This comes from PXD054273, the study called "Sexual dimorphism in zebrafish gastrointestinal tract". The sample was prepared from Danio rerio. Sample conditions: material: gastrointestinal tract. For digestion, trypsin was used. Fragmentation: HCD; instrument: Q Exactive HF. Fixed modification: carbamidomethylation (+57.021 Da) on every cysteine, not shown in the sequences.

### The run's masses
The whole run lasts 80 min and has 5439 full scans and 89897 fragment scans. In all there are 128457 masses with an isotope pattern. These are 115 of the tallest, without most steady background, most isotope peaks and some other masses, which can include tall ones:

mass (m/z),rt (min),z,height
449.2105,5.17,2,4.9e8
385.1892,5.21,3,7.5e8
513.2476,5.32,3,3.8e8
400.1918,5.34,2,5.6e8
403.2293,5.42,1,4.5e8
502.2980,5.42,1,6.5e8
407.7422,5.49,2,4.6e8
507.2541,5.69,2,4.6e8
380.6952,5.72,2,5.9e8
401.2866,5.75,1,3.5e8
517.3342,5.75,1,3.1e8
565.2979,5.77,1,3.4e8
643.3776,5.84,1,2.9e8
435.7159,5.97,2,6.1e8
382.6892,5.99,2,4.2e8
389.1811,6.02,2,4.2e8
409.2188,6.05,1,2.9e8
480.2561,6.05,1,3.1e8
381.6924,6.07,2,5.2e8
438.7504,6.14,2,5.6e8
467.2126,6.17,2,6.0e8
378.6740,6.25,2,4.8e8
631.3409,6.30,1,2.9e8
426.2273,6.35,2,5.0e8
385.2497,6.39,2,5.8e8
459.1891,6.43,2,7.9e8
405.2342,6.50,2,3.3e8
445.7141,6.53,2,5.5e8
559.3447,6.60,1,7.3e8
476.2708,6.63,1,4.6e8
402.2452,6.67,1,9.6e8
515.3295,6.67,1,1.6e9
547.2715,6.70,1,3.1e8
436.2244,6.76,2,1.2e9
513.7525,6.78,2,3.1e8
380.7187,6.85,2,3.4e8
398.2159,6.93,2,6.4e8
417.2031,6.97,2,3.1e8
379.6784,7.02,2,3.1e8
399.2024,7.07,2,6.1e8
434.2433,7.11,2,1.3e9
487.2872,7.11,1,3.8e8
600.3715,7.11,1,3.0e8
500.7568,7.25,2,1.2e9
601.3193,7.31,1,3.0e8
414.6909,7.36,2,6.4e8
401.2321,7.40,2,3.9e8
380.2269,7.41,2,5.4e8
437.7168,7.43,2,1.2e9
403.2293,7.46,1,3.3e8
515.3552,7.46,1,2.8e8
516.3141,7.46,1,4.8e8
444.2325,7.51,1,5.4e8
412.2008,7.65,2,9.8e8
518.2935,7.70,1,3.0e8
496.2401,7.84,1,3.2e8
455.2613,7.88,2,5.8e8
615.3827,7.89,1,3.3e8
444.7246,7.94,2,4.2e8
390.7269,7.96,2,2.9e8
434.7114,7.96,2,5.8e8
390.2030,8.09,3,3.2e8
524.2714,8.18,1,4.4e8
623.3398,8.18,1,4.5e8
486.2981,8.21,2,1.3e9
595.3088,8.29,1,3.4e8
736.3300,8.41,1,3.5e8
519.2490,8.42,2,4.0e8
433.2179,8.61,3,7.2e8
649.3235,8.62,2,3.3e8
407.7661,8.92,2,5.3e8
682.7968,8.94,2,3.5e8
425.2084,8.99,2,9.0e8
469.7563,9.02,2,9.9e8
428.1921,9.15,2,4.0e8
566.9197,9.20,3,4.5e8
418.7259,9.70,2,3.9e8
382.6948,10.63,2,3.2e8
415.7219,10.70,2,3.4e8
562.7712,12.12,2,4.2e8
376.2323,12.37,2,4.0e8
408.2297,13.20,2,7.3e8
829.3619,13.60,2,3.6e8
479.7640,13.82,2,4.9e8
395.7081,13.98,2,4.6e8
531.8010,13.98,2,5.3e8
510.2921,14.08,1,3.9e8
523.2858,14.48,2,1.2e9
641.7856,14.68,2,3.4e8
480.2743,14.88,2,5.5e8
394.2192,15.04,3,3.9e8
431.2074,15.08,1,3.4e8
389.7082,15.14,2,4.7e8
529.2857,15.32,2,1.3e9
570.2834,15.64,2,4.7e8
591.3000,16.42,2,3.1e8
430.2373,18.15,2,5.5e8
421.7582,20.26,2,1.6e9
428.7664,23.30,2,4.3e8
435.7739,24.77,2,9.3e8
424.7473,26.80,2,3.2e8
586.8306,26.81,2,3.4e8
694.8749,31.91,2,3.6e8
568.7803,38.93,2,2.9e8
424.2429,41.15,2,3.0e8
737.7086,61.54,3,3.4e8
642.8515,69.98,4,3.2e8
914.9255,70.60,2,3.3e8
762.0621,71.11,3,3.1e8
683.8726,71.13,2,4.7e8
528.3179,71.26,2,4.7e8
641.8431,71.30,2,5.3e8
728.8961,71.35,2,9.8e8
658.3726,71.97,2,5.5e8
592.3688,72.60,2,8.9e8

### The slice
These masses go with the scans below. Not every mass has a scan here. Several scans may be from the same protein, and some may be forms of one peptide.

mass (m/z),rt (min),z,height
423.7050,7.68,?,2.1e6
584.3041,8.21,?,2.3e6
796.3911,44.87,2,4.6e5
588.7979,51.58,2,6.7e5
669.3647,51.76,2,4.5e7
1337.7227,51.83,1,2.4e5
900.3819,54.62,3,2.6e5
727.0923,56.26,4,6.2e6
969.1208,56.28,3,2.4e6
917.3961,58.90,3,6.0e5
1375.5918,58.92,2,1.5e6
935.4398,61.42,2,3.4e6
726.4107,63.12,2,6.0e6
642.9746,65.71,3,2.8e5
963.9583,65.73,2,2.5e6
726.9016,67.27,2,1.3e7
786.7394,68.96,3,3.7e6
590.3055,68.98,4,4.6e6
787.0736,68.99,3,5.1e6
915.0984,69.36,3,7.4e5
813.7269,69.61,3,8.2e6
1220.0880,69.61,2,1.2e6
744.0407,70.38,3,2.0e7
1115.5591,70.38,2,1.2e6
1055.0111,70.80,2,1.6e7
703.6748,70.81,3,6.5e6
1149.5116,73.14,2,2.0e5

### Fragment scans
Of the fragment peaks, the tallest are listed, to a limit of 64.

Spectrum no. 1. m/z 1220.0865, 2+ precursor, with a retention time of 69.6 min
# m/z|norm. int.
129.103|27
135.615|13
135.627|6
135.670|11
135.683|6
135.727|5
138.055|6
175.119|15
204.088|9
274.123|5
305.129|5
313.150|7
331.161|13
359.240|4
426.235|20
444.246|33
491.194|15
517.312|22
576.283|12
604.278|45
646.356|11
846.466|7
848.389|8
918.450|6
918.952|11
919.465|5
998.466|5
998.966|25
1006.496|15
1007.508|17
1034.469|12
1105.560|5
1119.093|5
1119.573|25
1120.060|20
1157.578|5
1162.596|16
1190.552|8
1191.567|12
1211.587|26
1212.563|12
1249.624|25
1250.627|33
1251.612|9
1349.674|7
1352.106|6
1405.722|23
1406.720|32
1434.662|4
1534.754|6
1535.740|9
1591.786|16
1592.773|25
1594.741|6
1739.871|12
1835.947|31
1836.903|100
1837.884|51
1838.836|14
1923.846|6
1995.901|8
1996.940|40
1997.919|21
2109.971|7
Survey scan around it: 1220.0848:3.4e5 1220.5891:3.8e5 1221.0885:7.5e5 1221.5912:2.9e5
Best match: SDKICPFGEGVSGVCTVEGTLAR
Conf.: 99%
Source protein: C-type mannose receptor 2 isoform X1 (LOC100537272, A0AC58IBQ2)
Explained peaks: y(1) = 175.119, b(3)-18 = 313.150, b(3) = 331.161, y(3) = 359.240, b(4)-18 = 426.235, b(4) = 444.246, y(5) = 517.312, a(5) = 576.283, b(5) = 604.278, y(6) = 646.356, y(8) = 846.466, b(7) = 848.389, y(18)^2 = 918.450, y(18)^2 M+1 = 918.952, y(19)^2 = 998.466, y(9) = 1006.496, y(9) M+1 = 1007.508, b(9) = 1034.469, y(10) = 1105.560, y(11) = 1162.596, b(11) = 1190.552, precursor-17^2 = 1211.587, y(12) = 1249.624, y(12) M+1 = 1250.627, y(14) = 1405.722, y(14) M+1 = 1406.720, y(15) = 1534.754, y(16) = 1591.786, y(19) = 1995.901

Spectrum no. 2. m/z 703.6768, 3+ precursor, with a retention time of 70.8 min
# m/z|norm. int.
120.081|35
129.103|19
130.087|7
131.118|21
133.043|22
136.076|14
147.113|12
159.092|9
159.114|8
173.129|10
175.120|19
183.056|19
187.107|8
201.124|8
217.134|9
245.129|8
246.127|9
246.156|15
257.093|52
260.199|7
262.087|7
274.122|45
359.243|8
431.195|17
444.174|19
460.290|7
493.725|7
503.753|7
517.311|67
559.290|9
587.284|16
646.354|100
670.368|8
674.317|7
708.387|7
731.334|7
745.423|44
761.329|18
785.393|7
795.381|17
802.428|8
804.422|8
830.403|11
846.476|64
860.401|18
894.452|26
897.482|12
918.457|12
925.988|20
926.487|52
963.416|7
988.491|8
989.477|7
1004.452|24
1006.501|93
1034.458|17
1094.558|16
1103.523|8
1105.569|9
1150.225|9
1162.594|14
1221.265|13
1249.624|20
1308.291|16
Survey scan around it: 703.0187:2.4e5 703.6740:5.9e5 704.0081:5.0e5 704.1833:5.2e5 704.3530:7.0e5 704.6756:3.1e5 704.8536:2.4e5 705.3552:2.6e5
Against scan 1, the neutral mass is about 330.15 Da lighter. The peaks in common include that scan's y(5), y(6), y(8), y(9), y(10), y(11), y(12) and y(18)^2. Moved by the same mass: that scan's b(5) to 274.122 (b(2) here), b(11) to 860.401 (b(8) here).
Best match: ICPFGEGVSGVCTVEGTLAR
Conf.: 99%
Source protein: C-type mannose receptor 2 isoform X1 (LOC100537272, A0AC58IBQ2)
Explained peaks: imm F = 120.081, imm C(cam) = 133.043, int(VS-28) = 159.114, int(TV-28) = 173.129, y(1) = 175.120, int(VS) = 187.107, int(TV) = 201.124, int(PF-28) = 217.134, int(PF) = 245.129, a(2) = 246.127, y(2) = 246.156, int(CT) = 262.087, b(2) = 274.122, y(3) = 359.243, int(PFGE) = 431.195, y(4) = 460.290, y(9)^2 = 503.753, y(5) = 517.311, int(PFGEGV) = 587.284, y(6) = 646.354, y(7) = 745.423, b(7) = 761.329, y(8) = 846.476, b(8) = 860.401, y(18)^2 = 918.457, y(9)-18 = 988.491, y(9)-17 = 989.477, b(10) = 1004.452, y(9) = 1006.501, b(11) = 1103.523, y(10) = 1105.569, y(11) = 1162.594, y(12) = 1249.624

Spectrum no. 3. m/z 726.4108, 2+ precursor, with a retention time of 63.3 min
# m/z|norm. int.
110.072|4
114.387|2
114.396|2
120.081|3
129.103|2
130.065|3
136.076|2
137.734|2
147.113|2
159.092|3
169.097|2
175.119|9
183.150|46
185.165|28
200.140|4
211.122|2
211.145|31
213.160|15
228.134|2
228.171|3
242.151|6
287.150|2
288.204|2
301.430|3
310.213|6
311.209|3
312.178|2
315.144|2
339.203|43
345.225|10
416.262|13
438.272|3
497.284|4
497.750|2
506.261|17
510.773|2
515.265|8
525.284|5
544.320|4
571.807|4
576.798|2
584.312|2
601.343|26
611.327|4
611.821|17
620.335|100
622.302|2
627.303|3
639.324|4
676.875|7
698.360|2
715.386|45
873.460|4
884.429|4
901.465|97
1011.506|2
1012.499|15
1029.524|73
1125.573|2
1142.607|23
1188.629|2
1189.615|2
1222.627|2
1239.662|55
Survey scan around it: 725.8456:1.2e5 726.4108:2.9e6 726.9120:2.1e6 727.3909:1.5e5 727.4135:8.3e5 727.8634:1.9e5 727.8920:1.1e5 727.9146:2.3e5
Best match: VLPLQWNGQAGLR
Conf.: 99%
Source protein: C-type mannose receptor 2 isoform X1 (LOC100537272, A0AC58IBQ2)
Explained peaks: imm W = 159.092, y(1) = 175.119, int(LP-28) = 183.150, a(2) = 185.165, int(LP) = 211.145, b(2) = 213.160, int(LQ) = 242.151, int(QW-28) = 287.150, y(2) = 288.204, b(3) = 310.213, int(QW) = 315.144, int(PLQ) = 339.203, y(3) = 345.225, y(4) = 416.262, y(9)^2 = 515.265, int(PLQW) = 525.284, y(5) = 544.320, y(10)^2 = 571.807, y(6)-17 = 584.312, y(6) = 601.343, y(11)-17^2 = 611.821, y(11)^2 = 620.335, int(PLQWN) = 639.324, y(12)^2 = 676.875, y(7)-17 = 698.360, y(7) = 715.386, y(8) = 901.465, y(9)-17 = 1012.499, y(9) = 1029.524, y(10)-17 = 1125.573, y(10) = 1142.607, y(11)-17 = 1222.627, y(11) = 1239.662

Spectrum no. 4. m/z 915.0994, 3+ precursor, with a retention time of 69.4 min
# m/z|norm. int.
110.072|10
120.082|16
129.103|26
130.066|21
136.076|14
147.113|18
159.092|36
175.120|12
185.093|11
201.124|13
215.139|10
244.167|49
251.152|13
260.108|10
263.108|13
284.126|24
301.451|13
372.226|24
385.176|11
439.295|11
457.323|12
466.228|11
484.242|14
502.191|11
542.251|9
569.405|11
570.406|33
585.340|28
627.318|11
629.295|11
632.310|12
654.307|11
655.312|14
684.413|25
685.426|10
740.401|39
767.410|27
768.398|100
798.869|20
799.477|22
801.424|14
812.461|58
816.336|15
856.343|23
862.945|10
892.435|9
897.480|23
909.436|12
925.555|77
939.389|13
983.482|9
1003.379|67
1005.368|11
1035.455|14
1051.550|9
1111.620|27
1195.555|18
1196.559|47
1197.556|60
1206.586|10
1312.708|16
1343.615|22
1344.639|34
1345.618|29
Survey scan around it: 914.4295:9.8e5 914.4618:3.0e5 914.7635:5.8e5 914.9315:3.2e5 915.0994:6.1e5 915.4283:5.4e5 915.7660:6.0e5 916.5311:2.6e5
Best match: LHGDSCWM[+15.9949]PSTAANSWIQVNVGAPK with an M+1 precursor
Conf.: 98%
Source protein: C-type mannose receptor 2 isoform X1 (LOC100537272, A0AC58IBQ2)
Explained peaks: imm H = 110.072, y(1)-18 = 129.103, y(1) = 147.113, imm W = 159.092, y(2) = 244.167, b(2) = 251.152, y(4) = 372.226, b(8)^2 = 502.191, y(6) = 585.340, y(7) = 684.413, y(8) = 812.461, b(15)^2 = 816.336, b(7) = 856.343, y(9) = 925.555, b(8) = 1003.379, y(10) = 1111.620, y(12) = 1312.708

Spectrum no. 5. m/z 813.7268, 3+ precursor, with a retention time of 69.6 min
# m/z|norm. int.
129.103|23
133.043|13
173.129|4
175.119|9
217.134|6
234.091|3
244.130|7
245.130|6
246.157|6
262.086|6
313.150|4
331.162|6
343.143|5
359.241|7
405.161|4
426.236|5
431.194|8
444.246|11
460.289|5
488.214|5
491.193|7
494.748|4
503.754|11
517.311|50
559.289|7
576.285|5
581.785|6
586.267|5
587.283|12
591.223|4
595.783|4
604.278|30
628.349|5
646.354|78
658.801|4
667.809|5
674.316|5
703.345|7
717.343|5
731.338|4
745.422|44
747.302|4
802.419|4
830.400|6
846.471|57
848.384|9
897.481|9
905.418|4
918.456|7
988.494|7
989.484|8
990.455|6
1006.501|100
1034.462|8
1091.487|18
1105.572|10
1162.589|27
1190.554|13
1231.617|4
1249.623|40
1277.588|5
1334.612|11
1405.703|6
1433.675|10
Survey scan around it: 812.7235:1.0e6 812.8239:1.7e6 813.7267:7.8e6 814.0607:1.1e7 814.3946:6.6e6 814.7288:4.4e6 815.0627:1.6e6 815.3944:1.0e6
The same neutral mass as scan 1, in a different charge state and at about the same time. Recurring here: scan 1's y(6), y(8), y(9), y(10), y(11), y(12), y(14) and y(18)^2.
Best match: SDKICPFGEGVSGVCTVEGTLAR
Conf.: 99%
Source protein: C-type mannose receptor 2 isoform X1 (LOC100537272, A0AC58IBQ2)
Explained peaks: imm C(cam) = 133.043, y(1) = 175.119, int(PF-28) = 217.134, int(CT-28) = 234.091, int(DK) = 244.130, int(PF) = 245.130, y(2) = 246.157, int(CT) = 262.086, b(3)-18 = 313.150, b(3) = 331.162, y(3) = 359.241, int(CPF) = 405.161, b(4)-18 = 426.236, int(PFGE) = 431.194, b(4) = 444.246, y(4) = 460.289, int(PFGEG) = 488.214, y(9)-18^2 = 494.748, y(9)^2 = 503.754, y(5) = 517.311, a(5) = 576.285, b(5)-18 = 586.267, int(PFGEGV) = 587.283, b(11)^2 = 595.783, b(5) = 604.278, y(6)-18 = 628.349, y(6) = 646.354, b(13)-18^2 = 658.801, b(13)^2 = 667.809, b(14)^2 = 717.343, y(7) = 745.422, y(8) = 846.471, b(8) = 905.418, y(18)^2 = 918.456, y(9)-18 = 988.494, y(9)-17 = 989.484, b(19)^2 = 990.455, y(9) = 1006.501, b(9) = 1034.462, b(10) = 1091.487, y(10) = 1105.572, y(11) = 1162.589, b(11) = 1190.554, y(12)-18 = 1231.617, y(12) = 1249.623, b(12) = 1277.588, b(13) = 1334.612, y(14) = 1405.703, b(14) = 1433.675

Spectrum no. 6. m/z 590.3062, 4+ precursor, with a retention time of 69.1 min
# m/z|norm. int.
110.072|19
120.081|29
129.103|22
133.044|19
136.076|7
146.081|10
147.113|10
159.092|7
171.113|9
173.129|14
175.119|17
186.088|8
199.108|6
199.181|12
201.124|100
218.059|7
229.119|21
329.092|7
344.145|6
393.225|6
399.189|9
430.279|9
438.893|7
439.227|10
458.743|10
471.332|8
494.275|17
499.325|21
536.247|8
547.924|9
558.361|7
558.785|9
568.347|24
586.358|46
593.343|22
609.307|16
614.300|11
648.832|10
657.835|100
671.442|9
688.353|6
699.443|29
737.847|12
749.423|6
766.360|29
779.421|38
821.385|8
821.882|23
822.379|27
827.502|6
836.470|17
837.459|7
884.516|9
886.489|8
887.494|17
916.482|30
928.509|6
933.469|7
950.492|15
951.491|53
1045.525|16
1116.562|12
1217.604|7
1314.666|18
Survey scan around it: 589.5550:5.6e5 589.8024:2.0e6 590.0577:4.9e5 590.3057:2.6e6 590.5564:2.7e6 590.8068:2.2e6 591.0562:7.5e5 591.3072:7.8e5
Best match: KITGVSIQGCPTAEHWVTAFR
Conf.: 99%
Source protein: C-type mannose receptor 2 isoform X1 (LOC100537272, A0AC58IBQ2)
Explained peaks: imm H = 110.072, imm F = 120.081, imm C(cam) = 133.044, imm W = 159.092, int(PT-28) = 171.113, int(SI-28) = 173.129, y(1) = 175.119, int(QG) = 186.088, int(PT) = 199.108, int(SI) = 201.124, int(GC) = 218.059, y(3) = 393.225, int(PTAE) = 399.189, y(11)^3 = 438.893, y(11)^3 M+1 = 439.227, y(7)^2 = 458.743, a(5) = 471.332, y(4) = 494.275, b(5) = 499.325, int(PTAEH) = 536.247, a(6) = 558.361, y(9)^2 = 558.785, b(6)-18 = 568.347, b(6) = 586.358, y(5) = 593.343, y(10)^2 = 609.307, b(13)-17^2 = 648.832, y(11)^2 = 657.835, a(7) = 671.442, b(7) = 699.443, y(12)^2 = 737.847, y(13)^2 = 766.360, y(6) = 779.421, y(14)-18^2 = 821.385, y(14)-17^2 = 821.882, y(14)-17^2 M+1 = 822.379, b(8) = 827.502, b(9) = 884.516, y(7) = 916.482, y(8) = 1045.525, y(9) = 1116.562, y(10) = 1217.604, y(11) = 1314.666

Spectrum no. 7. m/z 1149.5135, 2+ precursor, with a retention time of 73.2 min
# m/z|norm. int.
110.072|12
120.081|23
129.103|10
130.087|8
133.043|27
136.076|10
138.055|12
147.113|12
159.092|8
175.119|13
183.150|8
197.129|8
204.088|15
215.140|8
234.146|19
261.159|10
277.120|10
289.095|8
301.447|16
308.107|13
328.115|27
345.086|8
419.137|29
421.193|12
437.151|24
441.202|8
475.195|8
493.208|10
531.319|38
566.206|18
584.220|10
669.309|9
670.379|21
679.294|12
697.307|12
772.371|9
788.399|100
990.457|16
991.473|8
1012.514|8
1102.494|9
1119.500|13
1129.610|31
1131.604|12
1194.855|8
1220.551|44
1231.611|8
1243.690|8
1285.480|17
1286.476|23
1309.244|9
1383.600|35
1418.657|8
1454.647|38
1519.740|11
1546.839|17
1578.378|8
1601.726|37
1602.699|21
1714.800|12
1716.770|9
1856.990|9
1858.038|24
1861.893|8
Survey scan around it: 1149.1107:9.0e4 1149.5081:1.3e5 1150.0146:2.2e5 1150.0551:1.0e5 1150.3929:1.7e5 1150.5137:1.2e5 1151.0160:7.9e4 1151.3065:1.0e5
Best match: EFCFLFAYTESDPCPTVSK
Conf.: 99%
Source protein: C-type mannose receptor 2 isoform X1 (LOC100537272, A0AC58IBQ2)
Explained peaks: imm F = 120.081, y(1)-18 = 129.103, y(1)-17 = 130.087, imm C(cam) = 133.043, imm Y = 136.076, y(1) = 147.113, y(2) = 234.146, int(FL) = 261.159, b(2) = 277.120, int(FC) = 308.107, b(3)-18 = 419.137, int(CFL) = 421.193, b(3) = 437.151, y(5) = 531.319, b(4)-18 = 566.206, b(4) = 584.220, a(5) = 669.309, b(5)-18 = 679.294, b(5) = 697.307, y(7) = 788.399, y(9) = 990.457, y(10)-17 = 1102.494, y(10) = 1119.500, y(11) = 1220.551, y(12) = 1383.600, y(13) = 1454.647, y(14) = 1601.726, y(15) = 1714.800, y(16) = 1861.893

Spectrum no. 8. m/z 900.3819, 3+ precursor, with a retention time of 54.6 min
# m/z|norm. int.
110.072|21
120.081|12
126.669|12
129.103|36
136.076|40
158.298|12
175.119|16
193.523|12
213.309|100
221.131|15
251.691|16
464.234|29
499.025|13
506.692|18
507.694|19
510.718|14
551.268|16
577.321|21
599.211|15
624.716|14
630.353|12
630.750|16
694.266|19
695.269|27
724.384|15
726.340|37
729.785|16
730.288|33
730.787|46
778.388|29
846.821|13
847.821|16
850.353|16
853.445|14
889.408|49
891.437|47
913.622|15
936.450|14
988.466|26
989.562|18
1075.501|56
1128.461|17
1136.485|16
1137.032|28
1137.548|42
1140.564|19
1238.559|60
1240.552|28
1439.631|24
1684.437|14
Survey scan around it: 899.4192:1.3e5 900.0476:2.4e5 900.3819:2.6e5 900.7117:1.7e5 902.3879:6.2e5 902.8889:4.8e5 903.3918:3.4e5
Best match: MTVHCPAGCVM[+15.9949]EAYSVYGTETYR with an M+1 precursor
Conf.: 75%
Could also be: M[+15.9949]TVHCPAGCVMEAYSVYGTETYR with an M+1 precursor (10%)
Source protein: C-type mannose receptor 2 isoform X1 (LOC100537272, A0AC58IBQ2)
Explained peaks (best match): imm H = 110.072, imm Y = 136.076, y(1) = 175.119, b(9)^2 = 507.694, b(11)^2 = 630.750, b(12)^2 = 695.269, y(6) = 726.340, b(13)^2 = 730.787, b(15)-18^2 = 846.821, y(7) = 889.408, y(8) = 988.466, y(9) = 1075.501, y(10) = 1238.559

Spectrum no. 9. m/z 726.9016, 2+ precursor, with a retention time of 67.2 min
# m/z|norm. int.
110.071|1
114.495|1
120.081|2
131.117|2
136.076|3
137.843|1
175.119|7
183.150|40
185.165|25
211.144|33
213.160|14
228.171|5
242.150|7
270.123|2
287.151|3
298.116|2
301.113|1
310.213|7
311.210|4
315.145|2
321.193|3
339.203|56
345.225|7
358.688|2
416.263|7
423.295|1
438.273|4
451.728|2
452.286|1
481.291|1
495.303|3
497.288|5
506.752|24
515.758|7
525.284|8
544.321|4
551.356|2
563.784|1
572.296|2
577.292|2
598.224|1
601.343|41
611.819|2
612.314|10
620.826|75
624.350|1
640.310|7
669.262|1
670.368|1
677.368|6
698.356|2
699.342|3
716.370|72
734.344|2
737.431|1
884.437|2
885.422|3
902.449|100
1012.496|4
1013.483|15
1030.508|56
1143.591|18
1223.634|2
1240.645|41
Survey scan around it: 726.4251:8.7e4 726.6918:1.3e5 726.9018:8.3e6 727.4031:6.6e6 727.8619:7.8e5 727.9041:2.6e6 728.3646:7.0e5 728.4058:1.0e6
Against scan 3, the neutral mass is about 0.98 Da heavier. The peaks in common include that scan's b(2), b(3), y(1), y(3), y(4), y(5) and y(6). Shifted by that mass, divided by the ion's charge: that scan's y(7) to 716.370, y(8) to 902.449, y(9) to 1030.508, y(9)^2 to 515.758, y(10) to 1143.591.
Best match: VLPLQWN[+0.9840]GQAGLR
Conf.: 99%
Source protein: C-type mannose receptor 2 isoform X1 (LOC100537272, A0AC58IBQ2)
Explained peaks: y(1) = 175.119, int(LP-28) = 183.150, a(2) = 185.165, int(LP) = 211.144, b(2) = 213.160, int(LQ) = 242.150, int(QW-28) = 287.151, int(N[+0.9840]GQ) = 301.113, b(3) = 310.213, int(QW) = 315.145, int(PLQ) = 339.203, y(3) = 345.225, y(7)^2 = 358.688, y(4) = 416.263, b(4) = 423.295, y(8)^2 = 451.728, int(LPLQ) = 452.286, y(9)^2 = 515.758, int(PLQW) = 525.284, y(5) = 544.321, b(5) = 551.356, y(10)-17^2 = 563.784, y(10)^2 = 572.296, y(6) = 601.343, y(11)-17^2 = 612.314, y(11)^2 = 620.826, int(PLQWN[+0.9840]) = 640.310, y(12)^2 = 677.368, y(7)-17 = 699.342, y(7) = 716.370, b(6) = 737.431, y(8)-17 = 885.422, y(8) = 902.449, y(9)-17 = 1013.483, y(9) = 1030.508, y(10) = 1143.591, y(11) = 1240.645

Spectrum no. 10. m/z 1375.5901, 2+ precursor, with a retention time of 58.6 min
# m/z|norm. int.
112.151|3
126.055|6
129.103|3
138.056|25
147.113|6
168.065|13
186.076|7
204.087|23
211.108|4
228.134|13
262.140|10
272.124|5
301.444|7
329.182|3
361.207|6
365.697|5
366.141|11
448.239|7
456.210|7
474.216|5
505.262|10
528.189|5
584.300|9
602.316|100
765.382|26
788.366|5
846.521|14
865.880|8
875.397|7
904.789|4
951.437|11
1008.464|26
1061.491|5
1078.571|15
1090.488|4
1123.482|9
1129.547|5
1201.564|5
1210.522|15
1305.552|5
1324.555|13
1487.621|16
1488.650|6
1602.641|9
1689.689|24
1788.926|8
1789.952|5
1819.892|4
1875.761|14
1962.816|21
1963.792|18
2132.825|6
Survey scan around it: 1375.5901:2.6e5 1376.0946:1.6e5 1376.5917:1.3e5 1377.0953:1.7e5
Best match: VQTSSDGLSWSDYNSDGGEYPGSVDK
Conf.: 99%
Source protein: C-type mannose receptor 2 isoform X1 (LOC100537272, A0AC58IBQ2)
Explained peaks: y(1)-18 = 129.103, y(1) = 147.113, b(2)-17 = 211.108, b(2) = 228.134, y(2) = 262.140, b(3) = 329.182, y(3) = 361.207, y(4) = 448.239, int(PGSVD) = 456.210, y(5) = 505.262, y(6)-18 = 584.300, y(6) = 602.316, y(7) = 765.382, b(8) = 788.366, b(9) = 875.397, y(9) = 951.437, y(10) = 1008.464, b(10) = 1061.491, y(11) = 1123.482, y(12) = 1210.522, y(13) = 1324.555, y(14) = 1487.621, y(15) = 1602.641, y(16) = 1689.689, y(17) = 1875.761, y(18) = 1962.816

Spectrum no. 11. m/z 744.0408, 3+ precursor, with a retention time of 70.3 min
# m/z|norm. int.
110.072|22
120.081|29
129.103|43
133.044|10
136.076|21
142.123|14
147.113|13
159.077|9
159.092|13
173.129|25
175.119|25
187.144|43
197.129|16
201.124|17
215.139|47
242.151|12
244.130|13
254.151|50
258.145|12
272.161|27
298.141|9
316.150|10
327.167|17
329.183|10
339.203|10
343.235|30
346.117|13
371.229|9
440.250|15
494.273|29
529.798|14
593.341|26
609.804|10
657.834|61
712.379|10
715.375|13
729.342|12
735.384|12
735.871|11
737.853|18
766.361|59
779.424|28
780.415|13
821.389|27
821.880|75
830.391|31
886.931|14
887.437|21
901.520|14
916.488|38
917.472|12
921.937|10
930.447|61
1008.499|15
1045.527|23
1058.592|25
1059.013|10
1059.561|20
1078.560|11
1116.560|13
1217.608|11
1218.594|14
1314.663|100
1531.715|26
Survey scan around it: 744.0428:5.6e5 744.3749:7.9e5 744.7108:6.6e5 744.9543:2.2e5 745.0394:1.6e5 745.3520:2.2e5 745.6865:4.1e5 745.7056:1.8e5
Against scan 6, the neutral mass is about 128.10 Da lighter. Recurring here: scan 6's y(7), y(8), y(9), y(10), y(11), y(11)^2, y(12)^2 and y(13)^2. Shifted by that mass: scan 6's b(5) to 371.229 (b(4) here).
Best match: ITGVSIQGCPTAEHWVTAFR
Conf.: 99%
Source protein: C-type mannose receptor 2 isoform X1 (LOC100537272, A0AC58IBQ2)
Explained peaks: imm H = 110.072, imm F = 120.081, imm C(cam) = 133.044, int(TG) = 159.077, imm W = 159.092, int(SI-28) = 173.129, y(1) = 175.119, a(2) = 187.144, b(2)-18 = 197.129, int(SI) = 201.124, b(2) = 215.139, int(IQ) = 242.151, int(GVS) = 244.130, b(3)-18 = 254.151, int(TGV) = 258.145, b(3) = 272.161, int(SIQ) = 329.183, a(4) = 343.235, int(QGC) = 346.117, b(4) = 371.229, b(5)-18 = 440.250, y(4) = 494.273, y(5) = 593.341, y(11)^2 = 657.834, y(12)-17^2 = 729.342, y(12)^2 = 737.853, y(13)^2 = 766.361, y(6) = 779.424, y(14)-18^2 = 821.389, y(14)-17^2 = 821.880, y(14)^2 = 830.391, y(15)^2 = 886.931, y(15)^2 M+1 = 887.437, y(7) = 916.488, y(16)-17^2 = 921.937, y(16)^2 = 930.447, y(18)^2 = 1008.499, y(8) = 1045.527, y(19)^2 = 1059.013, y(9) = 1116.560, y(10) = 1217.608, y(11) = 1314.663, y(13) = 1531.715

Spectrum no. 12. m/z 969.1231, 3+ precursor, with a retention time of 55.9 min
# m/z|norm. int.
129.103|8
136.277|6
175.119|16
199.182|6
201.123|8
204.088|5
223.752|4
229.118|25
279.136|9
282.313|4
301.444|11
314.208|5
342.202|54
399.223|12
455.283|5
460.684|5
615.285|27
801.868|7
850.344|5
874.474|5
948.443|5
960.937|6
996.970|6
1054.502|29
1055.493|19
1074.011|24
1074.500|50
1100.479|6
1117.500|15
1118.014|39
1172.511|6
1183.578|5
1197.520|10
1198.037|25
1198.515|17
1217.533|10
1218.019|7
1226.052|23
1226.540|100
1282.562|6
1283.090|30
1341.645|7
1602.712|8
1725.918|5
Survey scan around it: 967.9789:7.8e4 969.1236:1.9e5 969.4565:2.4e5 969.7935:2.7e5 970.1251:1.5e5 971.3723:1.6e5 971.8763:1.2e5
Best match: LDILGCSPDYAVTCSAKPNLDHSTDR
Conf.: 90%
Source protein: C-type mannose receptor 2 isoform X1 (LOC100537272, A0AC58IBQ2)
Explained peaks: y(1) = 175.119, a(2) = 201.123, b(2) = 229.118, a(3) = 314.208, b(3) = 342.202, int(DILG) = 399.223, b(4) = 455.283, y(5) = 615.285, y(9) = 1054.502, y(19)^2 = 1074.011, y(20)^2 = 1117.500, y(21)^2 = 1197.520, y(22)-17^2 = 1217.533, y(22)^2 = 1226.052, y(23)^2 = 1282.562

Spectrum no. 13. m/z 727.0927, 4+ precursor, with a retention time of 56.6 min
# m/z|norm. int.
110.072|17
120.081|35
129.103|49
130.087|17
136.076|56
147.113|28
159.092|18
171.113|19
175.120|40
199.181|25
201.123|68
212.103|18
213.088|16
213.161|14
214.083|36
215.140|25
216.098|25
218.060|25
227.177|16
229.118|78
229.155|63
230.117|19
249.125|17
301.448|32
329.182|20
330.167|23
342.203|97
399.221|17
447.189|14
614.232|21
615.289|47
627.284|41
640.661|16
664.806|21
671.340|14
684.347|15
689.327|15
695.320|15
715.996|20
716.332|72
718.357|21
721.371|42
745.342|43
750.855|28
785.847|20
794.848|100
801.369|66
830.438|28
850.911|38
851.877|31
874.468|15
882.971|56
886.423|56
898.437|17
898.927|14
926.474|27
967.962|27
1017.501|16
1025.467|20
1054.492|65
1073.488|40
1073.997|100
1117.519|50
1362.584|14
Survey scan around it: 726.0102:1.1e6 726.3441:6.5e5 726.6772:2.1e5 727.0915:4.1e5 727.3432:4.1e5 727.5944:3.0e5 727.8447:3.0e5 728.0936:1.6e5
The same neutral mass as scan 12, at another charge. Shared peaks include scan 12's b(2), b(3), y(1), y(5), y(9), y(19)^2 and y(20)^2.
Best match: LDILGCSPDYAVTCSAKPNLDHSTDR
Conf.: 99%
Source protein: C-type mannose receptor 2 isoform X1 (LOC100537272, A0AC58IBQ2)
Explained peaks: imm H = 110.072, imm Y = 136.076, int(LG) = 171.113, y(1) = 175.120, int(IL-28) = 199.181, a(2) = 201.123, int(PN) = 212.103, int(PD) = 213.088, int(GC) = 218.060, int(IL) = 227.177, b(2) = 229.118, b(3) = 342.203, int(PDYA) = 447.189, y(5) = 615.289, y(19)^3 = 716.332, y(20)^3 = 745.342, y(13)^2 = 750.855, y(14)^2 = 801.369, y(15)^2 = 850.911, y(16)^2 = 886.423, y(17)^2 = 967.962, y(18)^2 = 1025.467, y(9) = 1054.492, y(19)^2 = 1073.997, y(20)^2 = 1117.519

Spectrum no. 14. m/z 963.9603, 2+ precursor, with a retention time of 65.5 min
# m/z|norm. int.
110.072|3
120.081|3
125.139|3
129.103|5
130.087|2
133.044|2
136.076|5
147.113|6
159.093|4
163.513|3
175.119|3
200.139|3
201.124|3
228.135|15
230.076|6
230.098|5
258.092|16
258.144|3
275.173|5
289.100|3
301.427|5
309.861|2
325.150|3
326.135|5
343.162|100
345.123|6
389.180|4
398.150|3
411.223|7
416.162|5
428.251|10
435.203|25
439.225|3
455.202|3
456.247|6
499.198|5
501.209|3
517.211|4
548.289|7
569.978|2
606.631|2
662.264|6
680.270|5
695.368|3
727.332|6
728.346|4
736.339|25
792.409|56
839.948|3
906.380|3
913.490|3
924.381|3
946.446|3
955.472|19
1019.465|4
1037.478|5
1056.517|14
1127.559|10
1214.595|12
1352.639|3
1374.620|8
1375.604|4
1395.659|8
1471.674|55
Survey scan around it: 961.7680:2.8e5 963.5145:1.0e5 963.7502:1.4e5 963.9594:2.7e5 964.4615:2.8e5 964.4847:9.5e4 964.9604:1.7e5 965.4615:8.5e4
Best match: LNDLPCSATYPFICQK
Conf.: 99%
Source protein: C-type mannose receptor 2 isoform X1 (LOC100537272, A0AC58IBQ2)
Explained peaks: imm F = 120.081, y(1)-18 = 129.103, y(1)-17 = 130.087, imm C(cam) = 133.044, imm Y = 136.076, y(1) = 147.113, a(2) = 200.139, b(2) = 228.135, int(ND) = 230.076, int(PC-28) = 230.098, int(PC) = 258.092, y(2)-17 = 258.144, y(2) = 275.173, b(3)-18 = 325.150, b(3)-17 = 326.135, b(3) = 343.162, int(PCS) = 345.123, int(PCSA) = 416.162, a(4) = 428.251, y(3) = 435.203, b(4)-17 = 439.225, b(4) = 456.247, int(PCSAT) = 517.211, y(4) = 548.289, int(PCSATY) = 680.270, y(12)-18^2 = 727.332, y(12)^2 = 736.339, y(6) = 792.409, y(7) = 955.472, y(8) = 1056.517, y(9) = 1127.559, y(10) = 1214.595, y(11) = 1374.620, y(12) = 1471.674

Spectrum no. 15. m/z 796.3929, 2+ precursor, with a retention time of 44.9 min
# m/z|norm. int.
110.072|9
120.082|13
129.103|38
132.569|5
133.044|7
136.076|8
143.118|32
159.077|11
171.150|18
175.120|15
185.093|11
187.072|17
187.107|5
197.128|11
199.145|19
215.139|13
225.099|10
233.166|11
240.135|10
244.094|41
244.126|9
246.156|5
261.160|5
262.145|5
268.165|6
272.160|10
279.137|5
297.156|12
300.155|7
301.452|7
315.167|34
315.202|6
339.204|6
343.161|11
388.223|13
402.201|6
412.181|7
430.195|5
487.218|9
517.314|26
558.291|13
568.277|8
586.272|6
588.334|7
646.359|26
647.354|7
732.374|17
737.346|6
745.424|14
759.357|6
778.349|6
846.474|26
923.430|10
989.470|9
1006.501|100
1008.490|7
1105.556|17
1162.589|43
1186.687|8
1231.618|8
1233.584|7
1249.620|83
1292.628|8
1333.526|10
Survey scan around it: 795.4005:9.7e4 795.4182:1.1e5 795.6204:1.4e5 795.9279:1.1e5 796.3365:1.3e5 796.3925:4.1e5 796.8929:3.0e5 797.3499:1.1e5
Compared with scan 2, this peptide measures about 517.24 Da lighter. The peaks in common include scan 2's y(5), y(6), y(7), y(8), y(9), y(10), y(11) and y(12). Shifted by that mass: scan 2's b(7) to 244.094 (b(3) here), b(8) to 343.161 (b(4) here), b(10) to 487.218 (b(6) here), b(11) to 586.272 (b(7) here).
Best match: GEGVSGVCTVEGTLAR
Conf.: 99%
Source protein: C-type mannose receptor 2 isoform X1 (LOC100537272, A0AC58IBQ2)
Explained peaks: imm C(cam) = 133.044, a(2) = 159.077, y(1) = 175.120, b(2) = 187.072, int(VS) = 187.107, int(TL-18) = 197.128, int(TL) = 215.139, b(3) = 244.094, y(2) = 246.156, int(GTL) = 272.160, a(4) = 315.167, b(4) = 343.161, a(5) = 402.201, b(5)-18 = 412.181, b(5) = 430.195, b(6) = 487.218, y(5) = 517.314, a(7) = 558.291, b(7)-18 = 568.277, b(7) = 586.272, y(6) = 646.359, y(7) = 745.424, y(15)-17^2 = 759.357, y(8) = 846.474, y(9)-17 = 989.470, y(9) = 1006.501, y(10) = 1105.556, y(11) = 1162.589, y(12)-18 = 1231.618, y(12) = 1249.620

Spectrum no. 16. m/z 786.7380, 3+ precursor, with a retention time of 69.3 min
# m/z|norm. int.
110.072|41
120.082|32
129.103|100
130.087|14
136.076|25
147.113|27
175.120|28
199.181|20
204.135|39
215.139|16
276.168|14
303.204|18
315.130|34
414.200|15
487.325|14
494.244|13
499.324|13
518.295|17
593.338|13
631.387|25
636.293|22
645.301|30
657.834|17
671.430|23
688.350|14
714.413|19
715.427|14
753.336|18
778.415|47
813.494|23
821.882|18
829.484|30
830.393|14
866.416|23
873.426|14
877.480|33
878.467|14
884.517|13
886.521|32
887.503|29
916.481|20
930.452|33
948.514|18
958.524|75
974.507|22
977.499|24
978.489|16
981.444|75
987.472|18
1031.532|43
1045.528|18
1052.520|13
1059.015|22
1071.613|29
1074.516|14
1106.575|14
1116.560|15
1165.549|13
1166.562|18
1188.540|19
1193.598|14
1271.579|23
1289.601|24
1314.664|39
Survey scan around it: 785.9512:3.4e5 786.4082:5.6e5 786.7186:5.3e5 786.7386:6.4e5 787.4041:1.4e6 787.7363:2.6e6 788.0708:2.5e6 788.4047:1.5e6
The same neutral mass as scan 6, at another charge and at about the same time. The peaks in common include that scan's b(9), y(1), y(5), y(7), y(8), y(9), y(11) and y(11)^2.
Best match: KITGVSIQGCPTAEHWVTAFR
Conf.: 99%
Source protein: C-type mannose receptor 2 isoform X1 (LOC100537272, A0AC58IBQ2)
Explained peaks: imm H = 110.072, imm F = 120.082, y(1) = 175.120, b(5) = 499.324, y(5) = 593.338, y(11)^2 = 657.834, y(14)-17^2 = 821.882, y(14)^2 = 830.393, b(9) = 884.517, y(7) = 916.481, y(16)^2 = 930.452, b(18)-18^2 = 974.507, y(8) = 1045.528, y(19)^2 = 1059.015, y(9) = 1116.560, y(11) = 1314.664

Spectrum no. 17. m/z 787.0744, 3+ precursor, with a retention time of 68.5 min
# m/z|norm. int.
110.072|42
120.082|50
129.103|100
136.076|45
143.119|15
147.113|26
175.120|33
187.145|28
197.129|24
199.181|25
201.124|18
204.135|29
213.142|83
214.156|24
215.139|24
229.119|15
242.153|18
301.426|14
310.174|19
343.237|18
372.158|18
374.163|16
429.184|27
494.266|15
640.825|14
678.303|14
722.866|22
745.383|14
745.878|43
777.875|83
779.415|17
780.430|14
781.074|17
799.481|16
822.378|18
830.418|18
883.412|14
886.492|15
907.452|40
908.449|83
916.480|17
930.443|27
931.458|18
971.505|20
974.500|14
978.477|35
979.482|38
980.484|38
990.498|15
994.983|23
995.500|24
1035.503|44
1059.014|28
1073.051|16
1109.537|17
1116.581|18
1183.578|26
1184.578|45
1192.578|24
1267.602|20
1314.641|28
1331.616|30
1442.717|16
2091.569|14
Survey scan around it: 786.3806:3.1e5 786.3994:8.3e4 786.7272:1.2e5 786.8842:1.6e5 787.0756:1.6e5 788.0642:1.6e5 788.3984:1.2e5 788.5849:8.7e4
Best match: KITGVSIQGCPTAEHWVTAFR with an M+1 precursor
Conf.: 90%
Source protein: C-type mannose receptor 2 isoform X1 (LOC100537272, A0AC58IBQ2)
Explained peaks: imm H = 110.072, imm F = 120.082, y(1) = 175.120, b(3) = 343.237, y(4) = 494.266, y(6) = 779.415, precursor-17^3 = 781.074, y(7) = 916.480, y(16)^2 = 930.443, b(18)-18^2 = 974.500, y(19)^2 = 1059.014, y(11) = 1314.641, b(14) = 1442.717

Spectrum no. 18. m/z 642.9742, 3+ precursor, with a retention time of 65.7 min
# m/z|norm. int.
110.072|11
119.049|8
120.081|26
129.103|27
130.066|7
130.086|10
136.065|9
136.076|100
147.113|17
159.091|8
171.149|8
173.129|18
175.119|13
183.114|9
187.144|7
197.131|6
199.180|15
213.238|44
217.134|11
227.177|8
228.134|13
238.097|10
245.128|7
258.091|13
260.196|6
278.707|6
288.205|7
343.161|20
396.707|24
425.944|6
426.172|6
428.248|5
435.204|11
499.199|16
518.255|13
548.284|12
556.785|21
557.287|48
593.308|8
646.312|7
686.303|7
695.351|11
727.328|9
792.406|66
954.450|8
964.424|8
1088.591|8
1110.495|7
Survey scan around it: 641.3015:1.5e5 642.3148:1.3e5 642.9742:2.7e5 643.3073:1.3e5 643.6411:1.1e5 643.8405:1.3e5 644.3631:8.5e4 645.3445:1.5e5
The same neutral mass as scan 14, in a different charge state and at about the same time. Recurring here: that scan's b(2), b(3), y(1), y(3), y(4) and y(6).
Best match: LNDLPCSATYPFICQK
Conf.: 90%
Source protein: C-type mannose receptor 2 isoform X1 (LOC100537272, A0AC58IBQ2)
Explained peaks: imm F = 120.081, y(1)-18 = 129.103, y(1)-17 = 130.086, imm Y = 136.076, y(1) = 147.113, int(PF-28) = 217.134, b(2) = 228.134, int(PF) = 245.128, int(PC) = 258.091, b(3) = 343.161, y(6)^2 = 396.707, y(3) = 435.204, y(4) = 548.284, y(5) = 695.351, y(12)-18^2 = 727.328, y(6) = 792.406

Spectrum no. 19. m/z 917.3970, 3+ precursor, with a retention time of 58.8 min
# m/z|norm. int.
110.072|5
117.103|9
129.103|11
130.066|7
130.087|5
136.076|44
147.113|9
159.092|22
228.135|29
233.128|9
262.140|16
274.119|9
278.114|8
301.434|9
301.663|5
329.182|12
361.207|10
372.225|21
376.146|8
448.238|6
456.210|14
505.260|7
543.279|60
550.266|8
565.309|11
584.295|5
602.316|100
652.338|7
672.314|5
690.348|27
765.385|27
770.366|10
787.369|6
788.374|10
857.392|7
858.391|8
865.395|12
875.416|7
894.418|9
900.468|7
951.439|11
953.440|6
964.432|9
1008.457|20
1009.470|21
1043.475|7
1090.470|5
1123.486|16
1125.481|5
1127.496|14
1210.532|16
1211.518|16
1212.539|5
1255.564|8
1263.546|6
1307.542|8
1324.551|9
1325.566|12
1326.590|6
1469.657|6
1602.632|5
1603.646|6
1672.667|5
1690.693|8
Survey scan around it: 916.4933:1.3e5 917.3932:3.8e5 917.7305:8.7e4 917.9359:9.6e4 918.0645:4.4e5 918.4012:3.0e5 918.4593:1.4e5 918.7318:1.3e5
The same neutral mass as scan 10, in a different charge state and at about the same time. The peaks in common include that scan's y(6), y(7), y(9), y(10), y(11), y(12), y(13) and y(15).
Best match: VQTSSDGLSWSDYNSDGGEYPGSVDK
Conf.: 99%
Source protein: C-type mannose receptor 2 isoform X1 (LOC100537272, A0AC58IBQ2)
Explained peaks: y(1)-18 = 129.103, y(1)-17 = 130.087, imm Y = 136.076, y(1) = 147.113, imm W = 159.092, b(2) = 228.135, y(2) = 262.140, int(SW) = 274.119, int(YN) = 278.114, y(6)^2 = 301.663, b(3) = 329.182, y(3) = 361.207, y(4) = 448.238, int(PGSVD) = 456.210, y(5) = 505.260, y(6)-18 = 584.295, y(6) = 602.316, y(7) = 765.385, b(8)-18 = 770.366, b(8) = 788.374, b(9)-18 = 857.392, b(9)-17 = 858.391, b(9) = 875.416, y(8) = 894.418, y(9) = 951.439, y(10) = 1008.457, b(10)-18 = 1043.475, y(11) = 1123.486, y(12) = 1210.532, y(23)^2 = 1211.518, b(12) = 1263.546, y(13)-17 = 1307.542, y(13) = 1324.551, y(15) = 1602.632, y(15) M+1 = 1603.646, y(16)-17 = 1672.667

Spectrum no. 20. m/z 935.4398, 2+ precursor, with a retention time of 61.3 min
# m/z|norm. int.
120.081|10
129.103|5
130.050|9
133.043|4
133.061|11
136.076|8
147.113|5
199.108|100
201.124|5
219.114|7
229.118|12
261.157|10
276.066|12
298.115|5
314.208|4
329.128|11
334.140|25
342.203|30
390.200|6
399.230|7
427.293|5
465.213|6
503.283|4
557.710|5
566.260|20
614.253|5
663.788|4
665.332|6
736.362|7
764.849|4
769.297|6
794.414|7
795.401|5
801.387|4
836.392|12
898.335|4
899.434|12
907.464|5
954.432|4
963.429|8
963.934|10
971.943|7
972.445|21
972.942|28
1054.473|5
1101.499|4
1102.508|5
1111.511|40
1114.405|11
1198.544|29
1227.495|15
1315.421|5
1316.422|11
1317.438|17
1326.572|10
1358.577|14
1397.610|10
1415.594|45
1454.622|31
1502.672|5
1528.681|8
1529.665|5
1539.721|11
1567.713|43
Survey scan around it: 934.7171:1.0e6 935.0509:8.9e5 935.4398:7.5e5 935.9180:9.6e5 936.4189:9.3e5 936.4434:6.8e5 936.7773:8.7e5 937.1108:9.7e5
Best match: LDILGCSPDYAVTCSAK
Conf.: 99%
Source protein: C-type mannose receptor 2 isoform X1 (LOC100537272, A0AC58IBQ2)
Explained peaks: y(1)-18 = 129.103, imm C(cam) = 133.043, imm Y = 136.076, y(1) = 147.113, a(2) = 201.124, b(2) = 229.118, a(3) = 314.208, b(3) = 342.203, y(4) = 465.213, y(5) = 566.260, y(6) = 665.332, y(7) = 736.362, y(14)^2 = 764.849, y(8) = 899.434, y(10) = 1111.511, y(11) = 1198.544, y(12) = 1358.577, y(13) = 1415.594, y(14) = 1528.681

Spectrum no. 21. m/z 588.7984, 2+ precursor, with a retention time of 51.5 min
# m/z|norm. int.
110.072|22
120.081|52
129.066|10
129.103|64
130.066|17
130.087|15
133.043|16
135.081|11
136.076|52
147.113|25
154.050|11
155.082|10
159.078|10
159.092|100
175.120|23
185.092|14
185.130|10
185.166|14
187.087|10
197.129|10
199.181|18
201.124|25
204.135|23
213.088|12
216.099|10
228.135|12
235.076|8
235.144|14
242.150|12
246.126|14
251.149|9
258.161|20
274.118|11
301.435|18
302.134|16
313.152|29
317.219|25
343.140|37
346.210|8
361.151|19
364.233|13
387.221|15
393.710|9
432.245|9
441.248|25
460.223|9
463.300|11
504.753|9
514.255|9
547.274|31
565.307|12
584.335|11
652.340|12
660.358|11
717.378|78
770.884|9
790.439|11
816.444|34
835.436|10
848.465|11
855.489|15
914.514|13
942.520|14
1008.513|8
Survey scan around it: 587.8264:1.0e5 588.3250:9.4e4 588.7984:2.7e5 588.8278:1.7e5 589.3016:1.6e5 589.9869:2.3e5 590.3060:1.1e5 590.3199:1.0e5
Best match: SSWVGLN[+0.9840]DIGK
Conf.: 99%
Source protein: C-type mannose receptor 2 isoform X1 (LOC100537272, A0AC58IBQ2)
Explained peaks: y(1)-18 = 129.103, y(1)-17 = 130.087, y(1) = 147.113, imm W = 159.092, y(2) = 204.135, y(3) = 317.219, b(3)-18 = 343.140, b(3) = 361.151, y(4) = 432.245, b(4) = 460.223, y(5) = 547.274, y(6) = 660.358, y(7) = 717.378, y(8) = 816.444

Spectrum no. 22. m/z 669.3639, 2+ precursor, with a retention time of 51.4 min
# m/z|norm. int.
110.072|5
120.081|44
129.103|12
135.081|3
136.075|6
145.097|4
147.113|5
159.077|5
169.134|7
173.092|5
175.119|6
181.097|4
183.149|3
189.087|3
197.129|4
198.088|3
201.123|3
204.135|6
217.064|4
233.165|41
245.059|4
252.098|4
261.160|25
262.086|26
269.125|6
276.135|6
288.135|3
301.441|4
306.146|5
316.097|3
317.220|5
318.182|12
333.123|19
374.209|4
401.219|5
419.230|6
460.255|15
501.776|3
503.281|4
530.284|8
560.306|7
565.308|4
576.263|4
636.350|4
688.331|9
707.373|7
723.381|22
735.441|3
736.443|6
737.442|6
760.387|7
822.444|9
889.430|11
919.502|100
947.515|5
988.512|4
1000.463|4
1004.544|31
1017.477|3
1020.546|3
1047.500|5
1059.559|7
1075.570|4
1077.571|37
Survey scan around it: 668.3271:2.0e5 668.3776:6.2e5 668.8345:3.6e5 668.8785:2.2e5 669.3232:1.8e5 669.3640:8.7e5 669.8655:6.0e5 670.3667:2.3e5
Best match: LFGTPVSAQYVR
Conf.: 99%
Source protein: C-type mannose receptor 2 isoform X1 (LOC100537272, A0AC58IBQ2)
Explained peaks: imm F = 120.081, imm Y = 136.075, int(GT) = 159.077, int(PV-28) = 169.134, y(1) = 175.119, int(PV) = 197.129, a(2) = 233.165, b(2) = 261.160, int(FGT-18) = 288.135, int(FGT) = 306.146, b(3) = 318.182, b(4)-18 = 401.219, b(4) = 419.230, y(8)^2 = 460.255, y(9)-18^2 = 501.776, y(10)-18^2 = 530.284, y(4) = 565.308, y(5) = 636.350, y(6) = 723.381, y(7) = 822.444, y(8) = 919.502, y(9) = 1020.546, y(10)-18 = 1059.559, y(10) = 1077.571

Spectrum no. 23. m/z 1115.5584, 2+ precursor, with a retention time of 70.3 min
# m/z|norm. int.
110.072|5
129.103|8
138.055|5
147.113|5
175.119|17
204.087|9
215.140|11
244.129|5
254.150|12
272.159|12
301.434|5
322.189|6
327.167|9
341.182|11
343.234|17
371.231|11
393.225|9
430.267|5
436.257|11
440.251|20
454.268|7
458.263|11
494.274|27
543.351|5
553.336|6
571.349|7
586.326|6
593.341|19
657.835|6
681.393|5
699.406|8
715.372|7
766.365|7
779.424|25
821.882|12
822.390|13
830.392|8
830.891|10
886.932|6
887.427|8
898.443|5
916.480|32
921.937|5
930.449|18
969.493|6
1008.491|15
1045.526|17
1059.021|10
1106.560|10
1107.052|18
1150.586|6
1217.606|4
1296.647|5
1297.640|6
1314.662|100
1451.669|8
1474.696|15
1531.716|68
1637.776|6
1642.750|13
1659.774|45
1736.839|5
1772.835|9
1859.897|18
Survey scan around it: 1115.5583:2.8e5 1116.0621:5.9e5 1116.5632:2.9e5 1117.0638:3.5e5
The same neutral mass as scan 11, in a different charge state and at about the same time. Shared peaks include scan 11's y(11)^2, y(13), y(13)^2, y(14)^2, y(15)^2, y(16)^2, y(18)^2 and y(19)^2.
Best match: ITGVSIQGCPTAEHWVTAFR
Conf.: 99%
Source protein: C-type mannose receptor 2 isoform X1 (LOC100537272, A0AC58IBQ2)
Explained peaks: imm H = 110.072, y(1) = 175.119, b(2) = 215.140, int(GVS) = 244.129, b(3)-18 = 254.150, b(3) = 272.159, y(2) = 322.189, a(4) = 343.234, b(4) = 371.231, y(3) = 393.225, a(5) = 430.267, b(5)-18 = 440.251, b(5) = 458.263, y(4) = 494.274, a(6) = 543.351, b(6)-18 = 553.336, b(6) = 571.349, y(5) = 593.341, y(11)^2 = 657.835, b(7)-18 = 681.393, b(7) = 699.406, y(13)^2 = 766.365, y(6) = 779.424, y(14)-17^2 = 821.882, y(14)-17^2 M+1 = 822.390, y(14)^2 = 830.392, y(14)^2 M+1 = 830.891, y(15)^2 = 886.932, y(15)^2 M+1 = 887.427, b(9)-18 = 898.443, y(7) = 916.480, y(16)-17^2 = 921.937, y(16)^2 = 930.449, y(18)^2 = 1008.491, y(8) = 1045.526, y(19)^2 = 1059.021, precursor-18^2 = 1106.560, precursor-17^2 = 1107.052, y(10) = 1217.606, y(11)-17 = 1297.640, y(12) = 1474.696, y(13) = 1531.716, b(15) = 1637.776, y(14)-17 = 1642.750, y(14) = 1659.774, b(16) = 1736.839, y(16) = 1859.897

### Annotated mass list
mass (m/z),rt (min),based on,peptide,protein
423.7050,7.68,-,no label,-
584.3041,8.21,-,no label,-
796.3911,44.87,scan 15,GEGVSGVCTVEGTLAR,C-type mannose receptor 2 isoform X1 (A0AC58IBQ2)
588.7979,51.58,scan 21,SSWVGLN[+0.9840]DIGK,C-type mannose receptor 2 isoform X1 (A0AC58IBQ2)
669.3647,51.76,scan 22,LFGTPVSAQYVR,C-type mannose receptor 2 isoform X1 (A0AC58IBQ2)
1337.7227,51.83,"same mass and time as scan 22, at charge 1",LFGTPVSAQYVR,C-type mannose receptor 2 isoform X1 (A0AC58IBQ2)
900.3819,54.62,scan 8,MTVHCPAGCVM[+15.9949]EAYSVYGTETYR with an M+1 precursor (site uncertain),C-type mannose receptor 2 isoform X1 (A0AC58IBQ2)
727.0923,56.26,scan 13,LDILGCSPDYAVTCSAKPNLDHSTDR,C-type mannose receptor 2 isoform X1 (A0AC58IBQ2)
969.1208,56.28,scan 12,LDILGCSPDYAVTCSAKPNLDHSTDR,C-type mannose receptor 2 isoform X1 (A0AC58IBQ2)
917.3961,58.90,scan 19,VQTSSDGLSWSDYNSDGGEYPGSVDK,C-type mannose receptor 2 isoform X1 (A0AC58IBQ2)
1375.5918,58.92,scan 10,VQTSSDGLSWSDYNSDGGEYPGSVDK,C-type mannose receptor 2 isoform X1 (A0AC58IBQ2)
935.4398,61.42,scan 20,LDILGCSPDYAVTCSAK,C-type mannose receptor 2 isoform X1 (A0AC58IBQ2)
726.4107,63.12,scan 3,VLPLQWNGQAGLR,C-type mannose receptor 2 isoform X1 (A0AC58IBQ2)
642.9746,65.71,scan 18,LNDLPCSATYPFICQK,C-type mannose receptor 2 isoform X1 (A0AC58IBQ2)
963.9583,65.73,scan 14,LNDLPCSATYPFICQK,C-type mannose receptor 2 isoform X1 (A0AC58IBQ2)
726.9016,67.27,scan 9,VLPLQWN[+0.9840]GQAGLR,C-type mannose receptor 2 isoform X1 (A0AC58IBQ2)
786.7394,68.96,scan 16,KITGVSIQGCPTAEHWVTAFR,C-type mannose receptor 2 isoform X1 (A0AC58IBQ2)
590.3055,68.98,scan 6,KITGVSIQGCPTAEHWVTAFR,C-type mannose receptor 2 isoform X1 (A0AC58IBQ2)
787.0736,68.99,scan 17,KITGVSIQGCPTAEHWVTAFR with an M+1 precursor,C-type mannose receptor 2 isoform X1 (A0AC58IBQ2)
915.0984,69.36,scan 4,LHGDSCWM[+15.9949]PSTAANSWIQVNVGAPK with an M+1 precursor,C-type mannose receptor 2 isoform X1 (A0AC58IBQ2)
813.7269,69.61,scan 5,SDKICPFGEGVSGVCTVEGTLAR,C-type mannose receptor 2 isoform X1 (A0AC58IBQ2)
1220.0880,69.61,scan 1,SDKICPFGEGVSGVCTVEGTLAR,C-type mannose receptor 2 isoform X1 (A0AC58IBQ2)
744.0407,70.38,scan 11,ITGVSIQGCPTAEHWVTAFR,C-type mannose receptor 2 isoform X1 (A0AC58IBQ2)
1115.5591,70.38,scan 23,ITGVSIQGCPTAEHWVTAFR,C-type mannose receptor 2 isoform X1 (A0AC58IBQ2)
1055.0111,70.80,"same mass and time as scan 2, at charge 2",ICPFGEGVSGVCTVEGTLAR,C-type mannose receptor 2 isoform X1 (A0AC58IBQ2)
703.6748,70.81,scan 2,ICPFGEGVSGVCTVEGTLAR,C-type mannose receptor 2 isoform X1 (A0AC58IBQ2)
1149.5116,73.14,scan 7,EFCFLFAYTESDPCPTVSK,C-type mannose receptor 2 isoform X1 (A0AC58IBQ2)

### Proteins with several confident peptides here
- Scans 1, 2, 3, 4, 5, 6, 7, 8, 9, 10, 11, 12, 13, 14, 15, 16, 17, 18, 19, 20, 21, 22 and 23: 15 peptides of C-type mannose receptor 2 isoform X1 (LOC100537272, A0AC58IBQ2). These scans cover residues 514-524, 569-584, 776-798, 807-825, 870-941 and 948-1021 of its 2176 residues.